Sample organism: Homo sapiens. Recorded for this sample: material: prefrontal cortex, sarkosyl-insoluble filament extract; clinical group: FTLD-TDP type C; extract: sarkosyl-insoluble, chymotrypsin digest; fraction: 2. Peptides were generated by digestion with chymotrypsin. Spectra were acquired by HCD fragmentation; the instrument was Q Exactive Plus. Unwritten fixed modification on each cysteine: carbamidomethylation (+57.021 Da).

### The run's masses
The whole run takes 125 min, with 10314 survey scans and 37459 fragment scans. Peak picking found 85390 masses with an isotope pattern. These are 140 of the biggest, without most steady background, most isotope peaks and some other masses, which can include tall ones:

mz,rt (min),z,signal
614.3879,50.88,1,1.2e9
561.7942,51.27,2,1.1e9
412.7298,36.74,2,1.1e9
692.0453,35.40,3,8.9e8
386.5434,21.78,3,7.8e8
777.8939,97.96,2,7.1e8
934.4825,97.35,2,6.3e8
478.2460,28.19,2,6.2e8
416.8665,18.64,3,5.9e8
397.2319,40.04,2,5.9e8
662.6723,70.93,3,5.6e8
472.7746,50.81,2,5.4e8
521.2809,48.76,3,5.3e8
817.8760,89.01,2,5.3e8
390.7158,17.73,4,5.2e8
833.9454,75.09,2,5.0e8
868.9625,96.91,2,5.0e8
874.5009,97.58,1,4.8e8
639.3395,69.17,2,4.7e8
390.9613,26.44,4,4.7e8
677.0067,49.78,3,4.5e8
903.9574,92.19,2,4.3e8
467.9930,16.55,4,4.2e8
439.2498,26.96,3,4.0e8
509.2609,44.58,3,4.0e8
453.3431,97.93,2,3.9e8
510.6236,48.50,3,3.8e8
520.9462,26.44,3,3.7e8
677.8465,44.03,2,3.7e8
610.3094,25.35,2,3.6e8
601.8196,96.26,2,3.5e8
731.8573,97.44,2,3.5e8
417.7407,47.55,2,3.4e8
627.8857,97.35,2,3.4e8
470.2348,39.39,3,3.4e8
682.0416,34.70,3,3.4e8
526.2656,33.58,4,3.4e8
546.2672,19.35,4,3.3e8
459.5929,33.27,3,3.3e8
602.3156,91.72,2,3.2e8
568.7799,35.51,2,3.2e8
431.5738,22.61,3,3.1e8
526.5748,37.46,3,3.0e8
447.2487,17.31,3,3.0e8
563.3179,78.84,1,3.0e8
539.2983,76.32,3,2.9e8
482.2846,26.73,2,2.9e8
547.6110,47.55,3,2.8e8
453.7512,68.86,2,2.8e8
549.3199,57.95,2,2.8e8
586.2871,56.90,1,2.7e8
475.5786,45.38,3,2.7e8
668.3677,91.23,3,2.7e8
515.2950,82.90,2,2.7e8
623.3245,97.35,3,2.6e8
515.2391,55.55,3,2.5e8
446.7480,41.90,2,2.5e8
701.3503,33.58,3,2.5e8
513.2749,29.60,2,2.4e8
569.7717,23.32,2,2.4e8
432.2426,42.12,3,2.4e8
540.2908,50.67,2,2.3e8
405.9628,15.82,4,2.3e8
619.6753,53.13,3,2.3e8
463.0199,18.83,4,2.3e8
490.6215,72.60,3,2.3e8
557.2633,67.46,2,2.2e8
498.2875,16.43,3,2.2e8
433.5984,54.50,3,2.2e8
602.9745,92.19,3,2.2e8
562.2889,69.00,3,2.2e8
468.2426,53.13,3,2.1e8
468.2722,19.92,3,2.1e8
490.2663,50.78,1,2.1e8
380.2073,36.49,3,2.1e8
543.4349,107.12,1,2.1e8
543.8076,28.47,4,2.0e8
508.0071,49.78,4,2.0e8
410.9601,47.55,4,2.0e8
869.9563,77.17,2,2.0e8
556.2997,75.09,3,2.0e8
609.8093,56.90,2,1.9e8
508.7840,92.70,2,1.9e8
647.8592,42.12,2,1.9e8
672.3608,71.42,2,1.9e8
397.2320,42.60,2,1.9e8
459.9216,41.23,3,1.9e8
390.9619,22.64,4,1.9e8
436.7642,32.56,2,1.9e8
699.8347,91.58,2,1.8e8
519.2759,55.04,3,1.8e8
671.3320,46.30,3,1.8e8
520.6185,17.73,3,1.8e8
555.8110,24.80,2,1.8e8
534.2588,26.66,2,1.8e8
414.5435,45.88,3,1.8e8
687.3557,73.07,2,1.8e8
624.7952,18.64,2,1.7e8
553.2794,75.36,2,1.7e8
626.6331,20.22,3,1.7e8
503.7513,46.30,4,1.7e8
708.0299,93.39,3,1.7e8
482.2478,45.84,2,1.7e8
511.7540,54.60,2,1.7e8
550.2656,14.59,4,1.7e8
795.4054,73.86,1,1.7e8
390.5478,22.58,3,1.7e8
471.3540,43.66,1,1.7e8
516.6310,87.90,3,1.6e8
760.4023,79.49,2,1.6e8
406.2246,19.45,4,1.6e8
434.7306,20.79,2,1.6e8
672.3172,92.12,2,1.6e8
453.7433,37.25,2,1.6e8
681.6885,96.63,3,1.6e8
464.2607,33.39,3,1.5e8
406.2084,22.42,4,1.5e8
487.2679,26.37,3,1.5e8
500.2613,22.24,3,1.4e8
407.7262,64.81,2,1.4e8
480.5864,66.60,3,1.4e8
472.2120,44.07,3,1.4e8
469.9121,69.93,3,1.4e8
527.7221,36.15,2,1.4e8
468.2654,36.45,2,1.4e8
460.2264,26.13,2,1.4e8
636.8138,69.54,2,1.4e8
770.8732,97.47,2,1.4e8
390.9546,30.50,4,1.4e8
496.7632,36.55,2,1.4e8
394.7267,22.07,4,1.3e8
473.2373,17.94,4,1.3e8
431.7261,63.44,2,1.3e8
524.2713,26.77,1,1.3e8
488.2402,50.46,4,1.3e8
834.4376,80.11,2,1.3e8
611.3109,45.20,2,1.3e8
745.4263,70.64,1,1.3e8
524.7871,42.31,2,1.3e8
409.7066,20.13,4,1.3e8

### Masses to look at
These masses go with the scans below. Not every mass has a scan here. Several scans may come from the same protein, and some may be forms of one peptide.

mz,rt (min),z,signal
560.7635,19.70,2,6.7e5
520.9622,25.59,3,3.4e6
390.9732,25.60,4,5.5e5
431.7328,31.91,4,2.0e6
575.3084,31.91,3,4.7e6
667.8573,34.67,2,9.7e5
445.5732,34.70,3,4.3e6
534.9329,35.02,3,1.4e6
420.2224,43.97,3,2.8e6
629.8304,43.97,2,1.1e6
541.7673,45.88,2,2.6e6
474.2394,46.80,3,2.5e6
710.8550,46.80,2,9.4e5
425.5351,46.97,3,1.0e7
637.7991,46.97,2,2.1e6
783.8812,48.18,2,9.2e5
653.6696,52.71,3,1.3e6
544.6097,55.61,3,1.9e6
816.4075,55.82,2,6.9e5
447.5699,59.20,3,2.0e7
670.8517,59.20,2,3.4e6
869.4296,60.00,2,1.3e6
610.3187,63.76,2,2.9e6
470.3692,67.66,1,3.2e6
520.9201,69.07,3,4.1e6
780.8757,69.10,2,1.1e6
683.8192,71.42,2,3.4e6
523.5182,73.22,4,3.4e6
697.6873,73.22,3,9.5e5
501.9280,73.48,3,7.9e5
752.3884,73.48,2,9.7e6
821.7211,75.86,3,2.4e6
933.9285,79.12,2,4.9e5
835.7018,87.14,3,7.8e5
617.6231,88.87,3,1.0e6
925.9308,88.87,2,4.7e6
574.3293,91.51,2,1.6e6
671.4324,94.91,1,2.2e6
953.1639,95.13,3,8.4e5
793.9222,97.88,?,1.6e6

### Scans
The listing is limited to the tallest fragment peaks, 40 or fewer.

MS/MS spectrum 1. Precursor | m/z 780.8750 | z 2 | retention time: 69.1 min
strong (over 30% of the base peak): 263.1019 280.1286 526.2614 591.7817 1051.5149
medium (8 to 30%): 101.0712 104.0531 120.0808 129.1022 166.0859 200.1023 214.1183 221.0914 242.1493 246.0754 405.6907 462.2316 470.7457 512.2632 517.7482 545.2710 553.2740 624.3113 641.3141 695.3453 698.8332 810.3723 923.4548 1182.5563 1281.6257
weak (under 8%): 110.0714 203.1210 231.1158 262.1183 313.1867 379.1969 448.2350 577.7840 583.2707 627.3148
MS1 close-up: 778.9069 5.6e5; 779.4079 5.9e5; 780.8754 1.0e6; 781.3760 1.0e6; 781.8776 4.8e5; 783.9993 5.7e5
Rank 1: KASEHAADIQMVNF
Probability: 0.99
Source protein: Synaptojanin-1 (SYNJ1, O43426)
Peak annotations: y1+ (166.0859), y2+ (280.1286), y3+ (379.1969), b5+ (553.2740), b6+ (624.3113), b7+ (695.3453), b8+ (810.3723), b8++ (405.6907), b9+ (923.4548), b9++ (462.2316), b10+ (1051.5149), b10++ (526.2614), b11+ (1182.5563), b11++ (591.7817), b12+ (1281.6257), b12++ (641.3141), y2-H2O+ (262.1183), y2-NH3+ (263.1019), b10-NH3++ (517.7482), b11-NH3++ (583.2707), int MV-CO (203.1210), int VN (214.1183), int MV (231.1158), int IQ (242.1493), Q immonium (101.0712), M immonium (104.0531), H immonium (110.0714), F immonium (120.0808)

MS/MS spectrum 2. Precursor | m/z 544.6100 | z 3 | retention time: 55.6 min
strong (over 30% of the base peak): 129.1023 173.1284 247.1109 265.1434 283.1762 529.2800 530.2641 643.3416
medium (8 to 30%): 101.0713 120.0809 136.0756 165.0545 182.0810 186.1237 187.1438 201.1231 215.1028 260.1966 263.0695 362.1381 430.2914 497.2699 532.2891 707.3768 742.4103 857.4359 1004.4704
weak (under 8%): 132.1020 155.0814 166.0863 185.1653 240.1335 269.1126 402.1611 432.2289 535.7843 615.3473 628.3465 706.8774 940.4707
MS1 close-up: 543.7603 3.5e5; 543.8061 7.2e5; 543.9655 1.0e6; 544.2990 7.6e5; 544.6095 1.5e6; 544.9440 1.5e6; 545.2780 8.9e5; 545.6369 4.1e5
Rank 1: KSGDAAIVDM(+15.99)VPGKPM
Probability: 0.99
Source protein: Elongation factor 1-alpha 1 (EEF1A1, P68104) (or a close relative)
Peak annotations: y2+ (247.1109), y4+ (432.2289), y5+ (529.2800), y5++ (265.1434), y6+ (628.3465), b7+ (643.3416), b8+ (742.4103), b9+ (857.4359), b10+ (1004.4704), b10-CH4SO+ (940.4707), a7+ (615.3473), int PGK (283.1762), int VDM(+15.99) (362.1381)

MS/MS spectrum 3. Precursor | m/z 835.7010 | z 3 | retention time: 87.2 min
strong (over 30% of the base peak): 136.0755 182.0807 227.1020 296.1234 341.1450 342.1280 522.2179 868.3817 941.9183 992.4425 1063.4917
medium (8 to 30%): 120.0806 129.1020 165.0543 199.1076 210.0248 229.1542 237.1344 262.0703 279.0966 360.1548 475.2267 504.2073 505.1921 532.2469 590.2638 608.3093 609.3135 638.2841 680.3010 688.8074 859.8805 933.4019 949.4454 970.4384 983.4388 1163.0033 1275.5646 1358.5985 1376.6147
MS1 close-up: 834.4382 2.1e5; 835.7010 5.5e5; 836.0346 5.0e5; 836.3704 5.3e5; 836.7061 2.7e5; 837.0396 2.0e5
Rank 1: VHRDTPENNPDTPFDFTPENY
Probability: 0.99
Source protein: NADH dehydrogenase [ubiquinone] flavoprotein 2, mitochondrial (NDUFV2, P19404)
Peak annotations: y1+ (182.0807), y2+ (296.1234), y4+ (522.2179), b2+ (237.1344), b5+ (609.3135), b8+ (949.4454), b8++ (475.2267), b9+ (1063.4917), b9++ (532.2469), b11+ (1275.5646), b11++ (638.2841), b12+ (1376.6147), b12++ (688.8074), b15++ (868.3817), b16++ (941.9183), b17++ (992.4425), y2-NH3+ (279.0966), y4-H2O+ (504.2073), y4-NH3+ (505.1921), b12-H2O+ (1358.5985), b12-NH3++ (680.3010), b16-NH3++ (933.4019), b17-H2O++ (983.4388), int TP (199.1076), int PE (227.1020), int PEN (341.1450), int PFD (360.1548), F immonium (120.0806), Y immonium (136.0755)

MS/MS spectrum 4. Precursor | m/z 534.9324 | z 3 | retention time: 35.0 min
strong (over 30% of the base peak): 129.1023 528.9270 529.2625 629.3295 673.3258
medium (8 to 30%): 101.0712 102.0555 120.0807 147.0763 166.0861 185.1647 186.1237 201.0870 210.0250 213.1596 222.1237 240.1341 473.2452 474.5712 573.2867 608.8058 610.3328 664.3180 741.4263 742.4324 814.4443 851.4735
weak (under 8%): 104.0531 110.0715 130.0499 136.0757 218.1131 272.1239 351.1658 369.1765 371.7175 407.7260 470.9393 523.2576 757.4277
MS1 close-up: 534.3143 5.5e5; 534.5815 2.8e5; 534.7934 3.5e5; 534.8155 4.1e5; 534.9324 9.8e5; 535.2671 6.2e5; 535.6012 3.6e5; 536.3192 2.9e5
Rank 1: EKEAAEMGKGSFK(+28.03)Y
Probability: 0.80
Source protein: Elongation factor 1-alpha 1 (EEF1A1, P68104) (or a close relative), if the peptide is right
Peak annotations: y5+ (629.3295), y6+ (757.4277), y7+ (814.4443), y7++ (407.7260), y8++ (473.2452), y10++ (573.2867), y11++ (608.8058), y12++ (673.3258), b5+ (529.2625), y12-H2O++ (664.3180), b2-H2O+ (240.1341), b3-H2O+ (369.1765), a1+ (102.0555), prec-H2O+++ (528.9270), int GK (186.1237), int EA (201.0870), int EAA (272.1239), M immonium (104.0531), F immonium (120.0807), Y immonium (136.0757)

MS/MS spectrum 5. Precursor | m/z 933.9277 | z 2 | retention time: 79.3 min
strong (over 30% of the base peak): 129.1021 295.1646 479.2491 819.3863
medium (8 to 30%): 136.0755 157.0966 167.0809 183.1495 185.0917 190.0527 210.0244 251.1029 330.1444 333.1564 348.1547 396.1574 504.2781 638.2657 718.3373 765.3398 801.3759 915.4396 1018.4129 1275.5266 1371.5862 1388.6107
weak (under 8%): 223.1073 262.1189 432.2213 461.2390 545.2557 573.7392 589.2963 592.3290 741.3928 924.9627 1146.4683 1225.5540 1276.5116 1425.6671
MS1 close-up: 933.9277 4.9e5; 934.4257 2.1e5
Rank 1: (+42.01)-M(+15.99)NQTDKNQQEIPSYL
Probability: 0.75
Could also be: QEEEELTAEESLPSYL 0.15
Source protein: Transmembrane protein 263 (TMEM263, Q8WUH6), if the peptide is right
Peak annotations (top candidate): y2+ (295.1646), y4+ (479.2491), y5+ (592.3290), b1+ (190.0527), b8+ (1018.4129), b9+ (1146.4683), b9++ (573.7392), b10+ (1275.5266), b10++ (638.2657), b11+ (1388.6107), y4-H2O+ (461.2390), b11-NH3+ (1371.5862), int PS-CO (157.0966), int PS-H2O (167.0809), int PS (185.0917), int SY-CO (223.1073), int SY (251.1029), int PSY-H2O (330.1444), int PSY (348.1547), Y immonium (136.0755)

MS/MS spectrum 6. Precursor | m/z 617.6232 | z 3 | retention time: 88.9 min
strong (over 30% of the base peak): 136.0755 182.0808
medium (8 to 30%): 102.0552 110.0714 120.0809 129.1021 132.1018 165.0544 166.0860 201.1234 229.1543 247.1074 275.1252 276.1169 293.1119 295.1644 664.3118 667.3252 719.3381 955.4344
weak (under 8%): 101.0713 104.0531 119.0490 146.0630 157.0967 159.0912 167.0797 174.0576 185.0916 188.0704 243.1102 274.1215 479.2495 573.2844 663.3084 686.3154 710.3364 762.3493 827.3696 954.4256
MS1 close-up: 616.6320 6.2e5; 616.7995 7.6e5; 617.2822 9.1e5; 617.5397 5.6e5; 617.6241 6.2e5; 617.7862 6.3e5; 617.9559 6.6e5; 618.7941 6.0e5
Rank 1: (+42.01)-MNQTDKNQQEIPSYL
Probability: 0.90
Source protein: Transmembrane protein 263 (TMEM263, Q8WUH6)
Peak annotations: y1+ (132.1018), y2+ (295.1644), y4+ (479.2495), b1+ (174.0576), a1+ (146.0630), Q immonium (101.0713), E immonium (102.0552), M immonium (104.0531), Y immonium (136.0755)

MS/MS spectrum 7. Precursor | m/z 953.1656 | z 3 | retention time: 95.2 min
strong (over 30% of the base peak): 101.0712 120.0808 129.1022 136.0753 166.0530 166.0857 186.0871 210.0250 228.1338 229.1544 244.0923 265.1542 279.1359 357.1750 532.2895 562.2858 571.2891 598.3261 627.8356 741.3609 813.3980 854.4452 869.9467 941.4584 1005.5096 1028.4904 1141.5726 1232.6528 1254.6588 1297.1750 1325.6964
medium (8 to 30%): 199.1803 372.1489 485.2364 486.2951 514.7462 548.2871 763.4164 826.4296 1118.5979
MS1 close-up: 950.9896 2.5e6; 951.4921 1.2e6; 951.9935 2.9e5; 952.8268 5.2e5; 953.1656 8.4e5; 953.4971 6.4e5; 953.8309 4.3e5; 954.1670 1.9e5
Rank 1: IRQQNWDSLIAGDQLINQKNAGQVF isolated at M+1
Probability: 0.99
Source protein: Synaptojanin-1 (SYNJ1, O43426)
Peak annotations: y1+ (166.0857), y2+ (265.1542), y7+ (763.4164), y9+ (1005.5096), y10+ (1118.5979), b6+ (826.4296), b7+ (941.4584), b8+ (1028.4904), b8++ (514.7462), b9+ (1141.5726), b9++ (571.2891), b10+ (1254.6588), b10++ (627.8356), b11+ (1325.6964), b14++ (813.3980), b15++ (869.9467), b22++ (1232.6528), b9-H2O++ (562.2858), int NA (186.0871), int IN (228.1338), int DQ (244.0923), int DQL (357.1750), int AGDQ (372.1489), Q immonium (101.0712), F immonium (120.0808)

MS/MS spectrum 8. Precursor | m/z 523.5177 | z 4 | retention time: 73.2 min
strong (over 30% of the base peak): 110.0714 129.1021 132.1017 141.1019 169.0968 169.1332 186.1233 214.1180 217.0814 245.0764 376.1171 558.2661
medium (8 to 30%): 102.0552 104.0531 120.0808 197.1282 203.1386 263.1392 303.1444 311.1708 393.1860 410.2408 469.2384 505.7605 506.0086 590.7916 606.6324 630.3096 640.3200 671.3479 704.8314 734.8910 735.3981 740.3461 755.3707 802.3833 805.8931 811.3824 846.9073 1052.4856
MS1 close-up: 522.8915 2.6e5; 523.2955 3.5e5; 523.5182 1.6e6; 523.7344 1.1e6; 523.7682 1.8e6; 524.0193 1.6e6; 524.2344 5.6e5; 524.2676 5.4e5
Rank 1: APVNVTTEVKSVEMHHEAL
Probability: 0.99
Source protein: Elongation factor 1-alpha 1 (EEF1A1, P68104) (or a close relative)
Peak annotations: y1+ (132.1017), y2+ (203.1386), y4+ (469.2384), y9+ (1052.4856), y10++ (590.7916), y11++ (640.3200), y13++ (755.3707), y14++ (805.8931), y18++++ (505.7605), b2+ (169.0968), b17+++ (630.3096), y15-NH3++ (846.9073), a2+ (141.1019), int PVN (311.1708), int PVNV (410.2408), E immonium (102.0552), M immonium (104.0531), H immonium (110.0714), y18++++ 13C (506.0086)

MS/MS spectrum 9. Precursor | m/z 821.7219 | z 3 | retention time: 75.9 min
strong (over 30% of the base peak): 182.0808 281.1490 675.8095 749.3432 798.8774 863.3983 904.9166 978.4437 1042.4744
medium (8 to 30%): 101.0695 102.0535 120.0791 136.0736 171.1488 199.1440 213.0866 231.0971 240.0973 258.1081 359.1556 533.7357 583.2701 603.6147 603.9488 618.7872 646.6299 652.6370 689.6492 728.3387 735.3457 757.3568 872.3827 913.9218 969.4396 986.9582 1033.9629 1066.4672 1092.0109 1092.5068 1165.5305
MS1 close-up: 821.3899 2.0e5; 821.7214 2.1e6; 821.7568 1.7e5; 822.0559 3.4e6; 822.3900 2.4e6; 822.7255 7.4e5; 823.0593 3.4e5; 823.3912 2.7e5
Rank 1: NVRGTNDDGHVANFVETEQVVY
Probability: 0.99
Source protein: Synaptojanin-1 (SYNJ1, O43426)
Peak annotations: y1+ (182.0808), y2+ (281.1490), b7+ (757.3568), b8+ (872.3827), b10+ (1066.4672), b10++ (533.7357), b11+ (1165.5305), b11++ (583.2701), b12++ (618.7872), b13++ (675.8095), b14++ (749.3432), b15++ (798.8774), b16++ (863.3983), b17++ (913.9218), b18++ (978.4437), b19++ (1042.4744), b20++ (1092.0109), b17-H2O++ (904.9166), b18-H2O++ (969.4396), b19-NH3++ (1033.9629), int VV-CO (171.1488), int VV (199.1440), int ET-H2O (213.0866), int ET (231.0971), int EQ-H2O (240.0973), int EQ (258.1081), int TEQ (359.1556), Q immonium (101.0695), E immonium (102.0535), F immonium (120.0791), Y immonium (136.0736), b20++ 13C (1092.5068)

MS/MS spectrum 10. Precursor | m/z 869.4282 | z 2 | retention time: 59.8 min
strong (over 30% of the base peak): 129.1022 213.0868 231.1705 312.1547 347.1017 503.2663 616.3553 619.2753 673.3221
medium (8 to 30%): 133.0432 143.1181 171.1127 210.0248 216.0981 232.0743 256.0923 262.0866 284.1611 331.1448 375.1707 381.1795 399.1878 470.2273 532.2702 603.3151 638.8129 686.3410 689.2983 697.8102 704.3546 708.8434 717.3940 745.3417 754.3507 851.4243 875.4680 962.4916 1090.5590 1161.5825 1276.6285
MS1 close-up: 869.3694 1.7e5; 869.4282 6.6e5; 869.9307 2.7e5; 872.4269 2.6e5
Rank 1: IKNM(+15.99)ITGTSQADCAVL
Probability: 0.98
Source protein: Elongation factor 1-alpha 1 (EEF1A1, P68104) (or a close relative)
Peak annotations: y2+ (231.1705), b4+ (503.2663), b5+ (616.3553), b6+ (717.3940), b8+ (875.4680), b9+ (962.4916), b10+ (1090.5590), b11+ (1161.5825), b12+ (1276.6285), b12++ (638.8129), b14++ (754.3507), b14-H2O++ (745.3417), int CAV (331.1448), int ADC (347.1017), int NM(+15.99)I (375.1707), C(cam) immonium (133.0432)

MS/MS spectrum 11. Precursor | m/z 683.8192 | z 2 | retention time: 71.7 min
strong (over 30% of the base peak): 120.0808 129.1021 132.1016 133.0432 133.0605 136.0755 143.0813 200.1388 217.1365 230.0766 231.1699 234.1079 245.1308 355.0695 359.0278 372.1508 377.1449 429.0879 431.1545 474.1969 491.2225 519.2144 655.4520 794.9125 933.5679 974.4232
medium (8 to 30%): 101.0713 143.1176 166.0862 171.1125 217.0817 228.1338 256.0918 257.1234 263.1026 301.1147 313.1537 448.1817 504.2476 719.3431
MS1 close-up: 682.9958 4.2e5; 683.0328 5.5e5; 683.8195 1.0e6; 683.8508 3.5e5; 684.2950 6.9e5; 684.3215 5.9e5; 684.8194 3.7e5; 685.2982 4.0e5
Compared with scan 10, the neutral mass is about 371.22 Da lighter. Recurring here: scan 10's y2+. Moved by the same mass: scan 10's b5+ to 245.1308 (b2+ here), b8+ to 504.2476 (b5+ here), b10+ to 719.3431 (b7+ here).
Rank 1: MITGTSQADCAVL
Probability: 0.90
Source protein: Elongation factor 1-alpha 1 (EEF1A1, P68104) (or a close relative)
Peak annotations: y1+ (132.1016), y2+ (231.1699), b2+ (245.1308), b5+ (504.2476), b7+ (719.3431), a2+ (217.1365), Q immonium (101.0713), C(cam) immonium (133.0432)

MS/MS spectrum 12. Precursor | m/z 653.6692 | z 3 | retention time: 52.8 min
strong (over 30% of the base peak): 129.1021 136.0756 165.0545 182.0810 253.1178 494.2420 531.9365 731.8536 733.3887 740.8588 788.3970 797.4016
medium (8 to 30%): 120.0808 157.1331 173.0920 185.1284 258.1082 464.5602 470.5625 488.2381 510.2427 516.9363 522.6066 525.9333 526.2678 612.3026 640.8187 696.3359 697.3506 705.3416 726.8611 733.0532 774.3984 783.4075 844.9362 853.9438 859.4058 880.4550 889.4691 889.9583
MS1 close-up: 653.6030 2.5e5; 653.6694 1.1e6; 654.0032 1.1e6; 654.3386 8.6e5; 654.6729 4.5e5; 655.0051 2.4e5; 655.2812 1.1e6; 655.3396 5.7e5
Rank 1: EAGISKN(+0.98)GQTREHALLAY
Probability: 0.75
Source protein: Elongation factor 1-alpha 1 (EEF1A1, P68104) (or a close relative), if the peptide is right
Peak annotations: y1+ (182.0810), y2+ (253.1178), b3+ (258.1082), b10++ (494.2420), b13++ (705.3416), b14++ (740.8588), b15++ (797.4016), b16++ (853.9438), b17++ (889.4691), b13-H2O++ (696.3359), b14-H2O++ (731.8536), b15-H2O++ (788.3970), b16-H2O++ (844.9362), b17-H2O++ (880.4550), a2+ (173.0920), int AL-CO (157.1331), int AL (185.1284), Y immonium (136.0756)

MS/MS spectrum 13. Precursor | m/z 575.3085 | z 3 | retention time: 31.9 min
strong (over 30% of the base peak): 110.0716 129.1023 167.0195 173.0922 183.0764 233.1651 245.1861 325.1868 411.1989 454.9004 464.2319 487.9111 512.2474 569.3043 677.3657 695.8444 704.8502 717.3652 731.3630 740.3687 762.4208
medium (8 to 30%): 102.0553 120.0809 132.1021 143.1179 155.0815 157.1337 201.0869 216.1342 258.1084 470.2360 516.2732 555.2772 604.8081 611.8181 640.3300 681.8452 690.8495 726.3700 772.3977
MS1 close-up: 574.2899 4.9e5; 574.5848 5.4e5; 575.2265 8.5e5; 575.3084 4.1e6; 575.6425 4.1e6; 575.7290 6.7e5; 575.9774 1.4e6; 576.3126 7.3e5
Rank 1: EAGISKNGQTREHALL
Probability: 0.90
Source protein: Elongation factor 1-alpha 1 (EEF1A1, P68104) (or a close relative)
Peak annotations: y1+ (132.1021), y2+ (245.1861), y12++ (677.3657), y14++ (762.4208), b2+ (201.0869), b3+ (258.1084), b13++ (704.8502), b14++ (740.3687), b2-H2O+ (183.0764), b13-H2O++ (695.8444), b14-H2O++ (731.3630), a1+ (102.0553), a2+ (173.0922), prec-H2O+++ (569.3043), int SK (216.1342), H immonium (110.0716)

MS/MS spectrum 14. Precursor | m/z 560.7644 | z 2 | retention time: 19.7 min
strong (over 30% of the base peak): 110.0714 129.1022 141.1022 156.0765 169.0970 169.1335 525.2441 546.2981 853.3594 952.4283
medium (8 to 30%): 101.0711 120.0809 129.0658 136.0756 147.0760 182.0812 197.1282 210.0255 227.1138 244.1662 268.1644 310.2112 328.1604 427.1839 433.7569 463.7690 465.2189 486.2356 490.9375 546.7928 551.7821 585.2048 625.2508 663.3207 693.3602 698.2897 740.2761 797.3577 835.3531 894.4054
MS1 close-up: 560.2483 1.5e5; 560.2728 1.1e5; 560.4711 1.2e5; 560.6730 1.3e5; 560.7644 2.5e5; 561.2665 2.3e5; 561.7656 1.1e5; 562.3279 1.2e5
Rank 1: APVLDCHTAH
Probability: 0.99
Source protein: Elongation factor 1-alpha 1 (EEF1A1, P68104)
Peak annotations: y1+ (156.0765), y2+ (227.1138), y3+ (328.1604), y4+ (465.2189), y5+ (625.2508), y6+ (740.2761), y7+ (853.3594), y7++ (427.1839), y8+ (952.4283), y9++ (525.2441), b2+ (169.0970), b3+ (268.1644), b8+ (894.4054), y7-H2O+ (835.3531), a2+ (141.1022), int PV-CO (169.1335), int PV (197.1282), int PVL (310.2112), H immonium (110.0714)

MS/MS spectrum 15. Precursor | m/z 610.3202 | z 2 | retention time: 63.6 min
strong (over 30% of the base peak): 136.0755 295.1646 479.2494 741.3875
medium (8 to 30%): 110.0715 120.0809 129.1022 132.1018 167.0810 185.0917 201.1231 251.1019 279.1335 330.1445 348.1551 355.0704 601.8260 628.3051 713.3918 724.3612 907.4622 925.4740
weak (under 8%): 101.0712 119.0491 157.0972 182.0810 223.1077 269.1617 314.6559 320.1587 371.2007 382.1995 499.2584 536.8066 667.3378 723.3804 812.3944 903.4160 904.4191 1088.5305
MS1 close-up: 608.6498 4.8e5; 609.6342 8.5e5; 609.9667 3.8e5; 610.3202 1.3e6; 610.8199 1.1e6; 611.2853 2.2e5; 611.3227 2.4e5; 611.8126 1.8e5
Against scan 6, the neutral mass is about 631.22 Da lighter. Recurring here: that scan's y1+, y2+ and y4+.
Rank 1: KNQQEIPSYL
Probability: 0.99
Source protein: Transmembrane protein 263 (TMEM263, Q8WUH6)
Peak annotations: y1+ (132.1018), y2+ (295.1646), y3+ (382.1995), y4+ (479.2494), b3+ (371.2007), b4+ (499.2584), b5+ (628.3051), b5++ (314.6559), b6+ (741.3875), b8+ (925.4740), b9+ (1088.5305), b6-H2O+ (723.3804), b6-NH3+ (724.3612), b8-H2O+ (907.4622), a6+ (713.3918), int PS-CO (157.0972), int PS-H2O (167.0810), int PS (185.0917), int SY-CO (223.1077), int SY (251.1019), int PSY-H2O (330.1445), int PSY (348.1551), Q immonium (101.0712), Y immonium (136.0755)

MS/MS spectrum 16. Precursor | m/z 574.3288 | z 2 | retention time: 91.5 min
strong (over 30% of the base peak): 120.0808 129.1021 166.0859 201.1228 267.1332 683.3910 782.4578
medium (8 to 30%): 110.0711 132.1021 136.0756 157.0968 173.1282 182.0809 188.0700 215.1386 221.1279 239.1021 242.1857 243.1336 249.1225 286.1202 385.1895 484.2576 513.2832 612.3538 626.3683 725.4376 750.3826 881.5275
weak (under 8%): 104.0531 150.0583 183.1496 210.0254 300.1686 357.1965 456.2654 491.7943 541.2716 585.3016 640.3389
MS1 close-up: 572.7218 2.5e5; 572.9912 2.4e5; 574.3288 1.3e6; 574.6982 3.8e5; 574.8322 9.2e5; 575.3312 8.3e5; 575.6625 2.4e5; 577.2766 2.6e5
Rank 1: GVLKPGMVVTF
Probability: 0.99
Source protein: Elongation factor 1-alpha 1 (EEF1A1, P68104) (or a close relative)
Peak annotations: y1+ (166.0859), y2+ (267.1332), y7+ (750.3826), b2+ (157.0968), b7+ (683.3910), b8+ (782.4578), b9+ (881.5275), b10++ (491.7943), y2-H2O+ (249.1225), a2+ (129.1021), a3+ (242.1857), int VT-CO (173.1282), int VT (201.1228), int PGM (286.1202), int PGMV (385.1895), int PGMVV (484.2576), int PGMVVT (585.3016), M immonium (104.0531), F immonium (120.0808)

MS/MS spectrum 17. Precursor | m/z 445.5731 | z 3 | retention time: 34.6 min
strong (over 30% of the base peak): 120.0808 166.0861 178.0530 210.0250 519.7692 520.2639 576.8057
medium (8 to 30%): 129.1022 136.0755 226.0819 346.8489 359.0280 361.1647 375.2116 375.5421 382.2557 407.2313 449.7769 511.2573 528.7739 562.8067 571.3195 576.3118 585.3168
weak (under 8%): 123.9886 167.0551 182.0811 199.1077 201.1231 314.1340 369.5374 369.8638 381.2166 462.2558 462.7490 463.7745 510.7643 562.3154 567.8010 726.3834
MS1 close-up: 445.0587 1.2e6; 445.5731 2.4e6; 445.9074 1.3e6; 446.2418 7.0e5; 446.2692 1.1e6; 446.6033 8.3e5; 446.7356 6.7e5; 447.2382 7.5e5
Rank 1: QDKRSKPTDIF
Probability: 0.60
Source protein: Synaptojanin-1 (SYNJ1, O43426), if the peptide is right
Peak annotations: y1+ (166.0861), b9++ (528.7739), b10++ (585.3168), b2-H2O+ (226.0819), b4-NH3+ (511.2573), b6-NH3+ (726.3834), b8-H2O++ (462.2558), b8-NH3++ (462.7490), b9-H2O++ (519.7692), b9-NH3++ (520.2639), b10-H2O++ (576.3118), b10-NH3++ (576.8057), int PT (199.1077), int PTD (314.1340), F immonium (120.0808)

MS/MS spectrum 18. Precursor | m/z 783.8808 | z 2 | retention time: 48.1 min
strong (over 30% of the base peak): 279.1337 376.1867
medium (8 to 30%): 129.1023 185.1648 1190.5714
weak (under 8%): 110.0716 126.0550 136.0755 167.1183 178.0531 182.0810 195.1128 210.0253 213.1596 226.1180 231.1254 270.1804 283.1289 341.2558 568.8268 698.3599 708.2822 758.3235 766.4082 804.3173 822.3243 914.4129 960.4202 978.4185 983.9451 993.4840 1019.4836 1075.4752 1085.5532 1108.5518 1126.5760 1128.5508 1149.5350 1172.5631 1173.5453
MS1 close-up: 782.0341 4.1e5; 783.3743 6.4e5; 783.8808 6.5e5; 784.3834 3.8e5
Rank 1: IVGVNKM(+15.99)DSTEPPY isolated at M+1
Probability: 0.90
Source protein: Elongation factor 1-alpha 1 (EEF1A1, P68104) (or a close relative)
Peak annotations: y1+ (182.0810), y2+ (279.1337), y3+ (376.1867), b2+ (213.1596), b3+ (270.1804), b11+ (1190.5714), b11-CH4SO+ (1126.5760), b11-H2O+ (1172.5631), b11-NH3+ (1173.5453), a2+ (185.1648), int PP-CO (167.1183), int PP (195.1128), Y immonium (136.0755)

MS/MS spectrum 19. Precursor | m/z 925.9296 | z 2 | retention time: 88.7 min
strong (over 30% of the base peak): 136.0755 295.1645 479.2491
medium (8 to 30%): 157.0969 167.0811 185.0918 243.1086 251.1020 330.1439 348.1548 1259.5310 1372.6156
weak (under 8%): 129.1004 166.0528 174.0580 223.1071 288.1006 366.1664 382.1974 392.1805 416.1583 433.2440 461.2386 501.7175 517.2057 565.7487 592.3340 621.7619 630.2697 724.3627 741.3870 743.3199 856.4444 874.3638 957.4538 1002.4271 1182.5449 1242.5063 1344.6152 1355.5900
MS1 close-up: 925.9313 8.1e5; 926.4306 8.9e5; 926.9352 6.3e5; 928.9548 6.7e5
The same neutral mass as scan 6, at another charge and at about the same time. The peaks in common include scan 6's b1+, y2+ and y4+.
Rank 1: (+42.01)-MNQTDKNQQEIPSYL
Probability: 0.99
Source protein: Transmembrane protein 263 (TMEM263, Q8WUH6)
Peak annotations: y2+ (295.1645), y3+ (382.1974), y4+ (479.2491), y5+ (592.3340), b1+ (174.0580), b2+ (288.1006), b3+ (416.1583), b4+ (517.2057), b7+ (874.3638), b8+ (1002.4271), b8++ (501.7175), b9++ (565.7487), b10+ (1259.5310), b10++ (630.2697), b11+ (1372.6156), y4-H2O+ (461.2386), b10-NH3+ (1242.5063), b10-NH3++ (621.7619), b11-NH3+ (1355.5900), a11+ (1344.6152), int PS-CO (157.0969), int PS-H2O (167.0811), int PS (185.0918), int SY-CO (223.1071), int NQ (243.1086), int SY (251.1020), int PSY-H2O (330.1439), int PSY (348.1548), Y immonium (136.0755)

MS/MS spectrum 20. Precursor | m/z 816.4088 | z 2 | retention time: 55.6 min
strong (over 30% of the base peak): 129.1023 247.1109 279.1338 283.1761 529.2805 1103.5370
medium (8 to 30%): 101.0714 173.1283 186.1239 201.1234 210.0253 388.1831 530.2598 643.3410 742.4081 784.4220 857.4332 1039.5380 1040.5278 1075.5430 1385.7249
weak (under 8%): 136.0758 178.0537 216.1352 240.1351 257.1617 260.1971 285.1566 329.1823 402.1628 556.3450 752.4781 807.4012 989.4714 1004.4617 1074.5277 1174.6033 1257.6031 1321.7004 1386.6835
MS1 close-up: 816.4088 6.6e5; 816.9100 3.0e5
The same neutral mass as scan 2, at another charge and at about the same time. The peaks in common include that scan's b7+, b8+, b9+, b10+, y2+ and y5+.
Rank 1: KSGDAAIVDM(+15.99)VPGKPM
Probability: 0.99
Source protein: Elongation factor 1-alpha 1 (EEF1A1, P68104) (or a close relative)
Peak annotations: y2+ (247.1109), y5+ (529.2805), y9+ (989.4714), b2+ (216.1352), b4+ (388.1831), b6+ (530.2598), b7+ (643.3410), b8+ (742.4081), b9+ (857.4332), b10+ (1004.4617), b11+ (1103.5370), b13+ (1257.6031), b14+ (1385.7249), b11-CH4SO+ (1039.5380), a11+ (1075.5430), prec-H2O++ (807.4012), int PGK (283.1761)

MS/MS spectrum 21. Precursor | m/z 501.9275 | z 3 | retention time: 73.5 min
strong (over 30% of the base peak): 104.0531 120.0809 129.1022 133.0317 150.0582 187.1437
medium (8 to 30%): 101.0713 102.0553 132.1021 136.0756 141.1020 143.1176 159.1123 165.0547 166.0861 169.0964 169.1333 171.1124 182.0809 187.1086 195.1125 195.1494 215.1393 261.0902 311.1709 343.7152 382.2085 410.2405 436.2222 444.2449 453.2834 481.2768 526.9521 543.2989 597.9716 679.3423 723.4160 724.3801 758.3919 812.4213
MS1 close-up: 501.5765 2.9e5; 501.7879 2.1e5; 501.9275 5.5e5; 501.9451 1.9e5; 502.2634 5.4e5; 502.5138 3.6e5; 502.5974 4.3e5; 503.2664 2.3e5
Rank 1: APVNVTTEVKSVEM
Probability: 0.90
Source protein: Elongation factor 1-alpha 1 (EEF1A1, P68104) (or a close relative)
Peak annotations: y1+ (150.0582), b2+ (169.0964), b4+ (382.2085), b5+ (481.2768), b8+ (812.4213), y2-H2O+ (261.0902), a2+ (141.1020), a5+ (453.2834), int PVN (311.1709), int PVNV (410.2405), int EVKS (444.2449), E immonium (102.0553), M immonium (104.0531)

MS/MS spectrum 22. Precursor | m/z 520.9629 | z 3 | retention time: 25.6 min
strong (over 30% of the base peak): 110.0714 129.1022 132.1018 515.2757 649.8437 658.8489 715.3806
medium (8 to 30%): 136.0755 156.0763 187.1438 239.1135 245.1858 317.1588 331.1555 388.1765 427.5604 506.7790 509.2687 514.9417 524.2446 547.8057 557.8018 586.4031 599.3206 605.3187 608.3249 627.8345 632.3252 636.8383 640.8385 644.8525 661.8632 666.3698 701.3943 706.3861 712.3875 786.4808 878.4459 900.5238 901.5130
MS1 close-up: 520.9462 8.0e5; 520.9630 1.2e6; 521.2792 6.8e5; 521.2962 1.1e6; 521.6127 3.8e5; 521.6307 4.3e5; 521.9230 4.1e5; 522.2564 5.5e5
Rank 1: KVTRKDGNASGTTLL
Probability: 0.90
Source protein: Elongation factor 1-alpha 1 (EEF1A1, P68104) (or a close relative)
Peak annotations: y1+ (132.1018), y2+ (245.1858), b11++ (557.8018), b12++ (608.3249), b13++ (658.8489), b12-H2O++ (599.3206), b13-H2O++ (649.8437), b14-H2O++ (706.3861)

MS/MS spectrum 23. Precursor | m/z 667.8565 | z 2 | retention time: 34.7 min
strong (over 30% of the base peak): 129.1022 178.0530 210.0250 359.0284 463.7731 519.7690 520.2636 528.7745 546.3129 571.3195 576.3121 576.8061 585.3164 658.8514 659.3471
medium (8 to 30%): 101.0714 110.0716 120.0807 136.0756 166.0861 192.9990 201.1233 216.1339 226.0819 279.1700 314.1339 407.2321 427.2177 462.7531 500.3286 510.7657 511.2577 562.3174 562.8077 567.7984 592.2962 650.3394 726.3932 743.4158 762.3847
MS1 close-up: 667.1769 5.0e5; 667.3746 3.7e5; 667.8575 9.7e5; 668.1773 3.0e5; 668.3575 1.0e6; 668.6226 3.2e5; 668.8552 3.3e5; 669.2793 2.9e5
Rank 1: QDKRSKPTDIF
Probability: 0.90
Source protein: Synaptojanin-1 (SYNJ1, O43426)
Peak annotations: y1+ (166.0861), y2+ (279.1700), y5+ (592.2962), y9++ (546.3129), b6+ (743.4158), b9++ (528.7745), b10++ (585.3164), b2-H2O+ (226.0819), b4-NH3+ (511.2577), b6-NH3+ (726.3932), b9-H2O++ (519.7690), b9-NH3++ (520.2636), b10-H2O++ (576.3121), b10-NH3++ (576.8061), a1+ (101.0714), prec-H2O++ (658.8514), prec-NH3++ (659.3471), int SK (216.1339), int PTD (314.1339), int PTDI (427.2177), int KRSK (500.3286), F immonium (120.0807)

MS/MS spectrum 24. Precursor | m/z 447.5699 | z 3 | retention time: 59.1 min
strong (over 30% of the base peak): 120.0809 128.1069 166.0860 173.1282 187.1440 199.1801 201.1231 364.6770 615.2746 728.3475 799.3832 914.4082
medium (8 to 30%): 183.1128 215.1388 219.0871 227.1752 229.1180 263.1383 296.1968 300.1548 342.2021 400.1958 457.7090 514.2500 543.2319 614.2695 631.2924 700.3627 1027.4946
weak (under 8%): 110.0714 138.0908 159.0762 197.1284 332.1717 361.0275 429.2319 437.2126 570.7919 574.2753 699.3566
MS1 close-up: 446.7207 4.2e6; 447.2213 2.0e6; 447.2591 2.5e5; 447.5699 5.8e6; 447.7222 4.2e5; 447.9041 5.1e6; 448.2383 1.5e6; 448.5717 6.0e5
Rank 1: VTIIDAPGHRDF
Probability: 0.99
Source protein: Elongation factor 1-alpha 1 (EEF1A1, P68104) (or a close relative)
Peak annotations: y1+ (166.0860), y3+ (437.2126), y4+ (574.2753), y5+ (631.2924), y6+ (728.3475), y6++ (364.6770), y7+ (799.3832), y7++ (400.1958), y8+ (914.4082), y8++ (457.7090), y9+ (1027.4946), y9++ (514.2500), y10++ (570.7919), b2+ (201.1231), y5-NH3+ (614.2695), b2-H2O+ (183.1128), b3-H2O+ (296.1968), a2+ (173.1282), int TI-CO (187.1440), int TI-H2O (197.1284), int II-CO (199.1801), int TI (215.1388), int II (227.1752), int ID (229.1180), int IDA (300.1548), int IID (342.2021), H immonium (110.0714), F immonium (120.0809)

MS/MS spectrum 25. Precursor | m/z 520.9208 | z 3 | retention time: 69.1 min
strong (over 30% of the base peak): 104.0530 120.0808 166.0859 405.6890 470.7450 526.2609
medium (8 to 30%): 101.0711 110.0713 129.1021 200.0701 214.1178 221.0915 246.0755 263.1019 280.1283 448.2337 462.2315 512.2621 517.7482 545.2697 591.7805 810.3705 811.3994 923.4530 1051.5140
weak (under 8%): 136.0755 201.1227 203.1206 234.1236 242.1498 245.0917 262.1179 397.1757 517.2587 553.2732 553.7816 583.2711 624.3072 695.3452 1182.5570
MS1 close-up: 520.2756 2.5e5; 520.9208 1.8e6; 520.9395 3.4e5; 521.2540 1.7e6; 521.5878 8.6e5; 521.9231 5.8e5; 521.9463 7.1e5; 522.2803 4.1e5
Same neutral mass as scan 1, at another charge and at about the same time. Shared peaks include that scan's b9+, b9++, b10+, b10++, b11+, b11++, y1+ and y2+.
Rank 1: KASEHAADIQMVNF
Probability: 0.99
Source protein: Synaptojanin-1 (SYNJ1, O43426)
Peak annotations: y1+ (166.0859), y2+ (280.1283), b5+ (553.2732), b6+ (624.3072), b7+ (695.3452), b8+ (810.3705), b8++ (405.6890), b9+ (923.4530), b9++ (462.2315), b10+ (1051.5140), b10++ (526.2609), b11+ (1182.5570), b11++ (591.7805), y2-H2O+ (262.1179), y2-NH3+ (263.1019), b8-NH3++ (397.1757), b10-H2O++ (517.2587), b10-NH3++ (517.7482), b11-NH3++ (583.2711), int VN (214.1178), int IQ (242.1498), Q immonium (101.0711), M immonium (104.0530), H immonium (110.0713), F immonium (120.0808)

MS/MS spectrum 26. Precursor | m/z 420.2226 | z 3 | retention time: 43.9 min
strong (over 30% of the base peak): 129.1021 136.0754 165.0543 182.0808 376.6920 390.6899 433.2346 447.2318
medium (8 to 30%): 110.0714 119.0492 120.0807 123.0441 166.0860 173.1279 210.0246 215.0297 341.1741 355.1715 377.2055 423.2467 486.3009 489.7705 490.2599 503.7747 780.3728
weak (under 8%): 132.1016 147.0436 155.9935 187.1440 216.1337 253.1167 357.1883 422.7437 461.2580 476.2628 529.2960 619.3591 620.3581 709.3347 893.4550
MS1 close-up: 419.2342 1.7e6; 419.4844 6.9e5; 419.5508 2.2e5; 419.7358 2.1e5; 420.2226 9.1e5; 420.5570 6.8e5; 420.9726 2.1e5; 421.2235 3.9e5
Rank 1: GQTREHALLAY
Probability: 0.99
Source protein: Elongation factor 1-alpha 1 (EEF1A1, P68104) (or a close relative)
Peak annotations: y1+ (182.0808), y2+ (253.1167), b6+ (709.3347), b6++ (355.1715), b7+ (780.3728), b7++ (390.6899), b8+ (893.4550), b8++ (447.2318), b9++ (503.7747), H immonium (110.0714), Y immonium (136.0754)

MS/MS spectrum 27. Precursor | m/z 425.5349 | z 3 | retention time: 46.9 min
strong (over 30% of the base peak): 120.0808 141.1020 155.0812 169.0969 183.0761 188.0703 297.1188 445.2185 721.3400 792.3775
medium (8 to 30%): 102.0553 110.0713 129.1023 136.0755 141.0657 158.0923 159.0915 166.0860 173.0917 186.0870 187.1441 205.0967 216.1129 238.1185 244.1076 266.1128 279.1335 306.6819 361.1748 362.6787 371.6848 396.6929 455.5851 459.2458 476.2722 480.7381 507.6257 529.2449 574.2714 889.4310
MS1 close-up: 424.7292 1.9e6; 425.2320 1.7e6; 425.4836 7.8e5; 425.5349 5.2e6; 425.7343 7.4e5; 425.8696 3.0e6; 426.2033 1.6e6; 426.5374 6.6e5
Rank 1: EANAPAFDRHF
Probability: 0.99
Source protein: Synaptojanin-1 (SYNJ1, O43426)
Peak annotations: y1+ (166.0860), y3+ (459.2458), y4+ (574.2714), y5+ (721.3400), y5++ (361.1748), y6+ (792.3775), y6++ (396.6929), y7+ (889.4310), y7++ (445.2185), y8++ (480.7381), y9-NH3++ (529.2449), b2-H2O+ (183.0761), b3-H2O+ (297.1188), a1+ (102.0553), a2+ (173.0917), int AP-CO (141.1020), int AN-CO (158.0923), int AP (169.0969), int AN (186.0870), H immonium (110.0713), F immonium (120.0808)

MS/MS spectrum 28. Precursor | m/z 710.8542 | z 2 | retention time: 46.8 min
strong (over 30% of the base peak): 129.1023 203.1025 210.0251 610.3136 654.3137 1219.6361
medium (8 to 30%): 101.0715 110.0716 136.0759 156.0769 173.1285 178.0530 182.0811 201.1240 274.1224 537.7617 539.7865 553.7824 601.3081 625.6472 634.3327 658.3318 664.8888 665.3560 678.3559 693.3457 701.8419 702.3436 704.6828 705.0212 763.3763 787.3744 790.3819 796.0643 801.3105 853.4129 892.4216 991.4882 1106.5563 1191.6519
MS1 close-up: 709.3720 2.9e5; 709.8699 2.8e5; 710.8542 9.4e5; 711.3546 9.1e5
Rank 1: LCRVEEMRQSL
Probability: 0.99
Source protein: NADH dehydrogenase [ubiquinone] iron-sulfur protein 2, mitochondrial (NDUFS2, O75306)
Peak annotations: y5+ (634.3327), y6+ (763.3763), y7+ (892.4216), y8+ (991.4882), y10++ (654.3137), b2+ (274.1224), b5+ (658.3318), b6+ (787.3744), b8++ (537.7617), y2-H2O+ (201.1240), prec-H2O++ (701.8419), prec-NH3++ (702.3436), Q immonium (101.0715)

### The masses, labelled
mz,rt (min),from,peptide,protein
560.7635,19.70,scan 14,APVLDCHTAH,EEF1A1
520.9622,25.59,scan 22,KVTRKDGNASGTTLL,EEF1A1 (or a close relative)
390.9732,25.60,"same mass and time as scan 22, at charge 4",KVTRKDGNASGTTLL,EEF1A1 (or a close relative)
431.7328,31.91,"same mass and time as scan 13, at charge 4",EAGISKNGQTREHALL,EEF1A1 (or a close relative)
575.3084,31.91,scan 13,EAGISKNGQTREHALL,EEF1A1 (or a close relative)
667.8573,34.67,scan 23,QDKRSKPTDIF,SYNJ1
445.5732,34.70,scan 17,QDKRSKPTDIF (uncertain),"SYNJ1, if the peptide is right"
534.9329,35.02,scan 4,EKEAAEMGKGSFK(+28.03)Y (uncertain),"EEF1A1 (or a close relative), if the peptide is right"
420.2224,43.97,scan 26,GQTREHALLAY,EEF1A1 (or a close relative)
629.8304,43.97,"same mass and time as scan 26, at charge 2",GQTREHALLAY,EEF1A1 (or a close relative)
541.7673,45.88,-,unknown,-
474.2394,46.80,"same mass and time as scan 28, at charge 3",LCRVEEMRQSL,NDUFS2
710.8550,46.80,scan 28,LCRVEEMRQSL,NDUFS2
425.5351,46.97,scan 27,EANAPAFDRHF,SYNJ1
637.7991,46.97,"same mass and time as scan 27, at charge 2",EANAPAFDRHF,SYNJ1
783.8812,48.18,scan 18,IVGVNKM(+15.99)DSTEPPY isolated at M+1,EEF1A1 (or a close relative)
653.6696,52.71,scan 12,EAGISKN(+0.98)GQTREHALLAY (uncertain),"EEF1A1 (or a close relative), if the peptide is right"
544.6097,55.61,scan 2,KSGDAAIVDM(+15.99)VPGKPM,EEF1A1 (or a close relative)
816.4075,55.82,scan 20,KSGDAAIVDM(+15.99)VPGKPM,EEF1A1 (or a close relative)
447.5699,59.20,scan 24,VTIIDAPGHRDF,EEF1A1 (or a close relative)
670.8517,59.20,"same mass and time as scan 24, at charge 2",VTIIDAPGHRDF,EEF1A1 (or a close relative)
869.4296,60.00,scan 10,IKNM(+15.99)ITGTSQADCAVL,EEF1A1 (or a close relative)
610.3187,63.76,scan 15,KNQQEIPSYL,TMEM263
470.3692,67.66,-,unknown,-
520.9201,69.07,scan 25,KASEHAADIQMVNF,SYNJ1
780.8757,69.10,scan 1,KASEHAADIQMVNF,SYNJ1
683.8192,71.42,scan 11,MITGTSQADCAVL,EEF1A1 (or a close relative)
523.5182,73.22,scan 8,APVNVTTEVKSVEMHHEAL,EEF1A1 (or a close relative)
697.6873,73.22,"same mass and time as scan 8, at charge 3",APVNVTTEVKSVEMHHEAL,EEF1A1 (or a close relative)
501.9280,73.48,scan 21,APVNVTTEVKSVEM,EEF1A1 (or a close relative)
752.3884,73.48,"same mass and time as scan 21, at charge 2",APVNVTTEVKSVEM,EEF1A1 (or a close relative)
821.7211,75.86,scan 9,NVRGTNDDGHVANFVETEQVVY,SYNJ1
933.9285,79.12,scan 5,(+42.01)-M(+15.99)NQTDKNQQEIPSYL (uncertain),"TMEM263, if the peptide is right"
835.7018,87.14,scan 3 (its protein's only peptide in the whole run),VHRDTPENNPDTPFDFTPENY,NDUFV2 (rests on one peptide)
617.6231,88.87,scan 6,(+42.01)-MNQTDKNQQEIPSYL,TMEM263
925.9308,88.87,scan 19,(+42.01)-MNQTDKNQQEIPSYL,TMEM263
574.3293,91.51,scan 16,GVLKPGMVVTF,EEF1A1 (or a close relative)
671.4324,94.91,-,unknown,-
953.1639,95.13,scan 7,IRQQNWDSLIAGDQLINQKNAGQVF isolated at M+1,SYNJ1
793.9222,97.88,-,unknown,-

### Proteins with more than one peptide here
- Scans 1, 7, 9, 23, 25 and 27: 5 peptides of Synaptojanin-1 (SYNJ1, O43426). These scans cover residues 217-238, 276-286, 320-333, 575-585 and 746-770 of its 1573 residues. Scan 17 may belong here too.
- Scans 2, 8, 10, 11, 13, 14, 16, 18, 20, 21, 22, 24 and 26: 12 peptides of Elongation factor 1-alpha 1 (EEF1A1, P68104). These scans cover residues 87-114, 124-141, 149-162, 215-229, 270-299, 358-367 and 395-410 of its 462 residues. 11 of the peptides could also come from a close relative. Scans 4 and 12 may belong here too.
- Scans 6, 15 and 19: 2 peptides of Transmembrane protein 263 (TMEM263, Q8WUH6). These scans cover residues 1-15 of its 116 residues. Scan 5 may belong here too.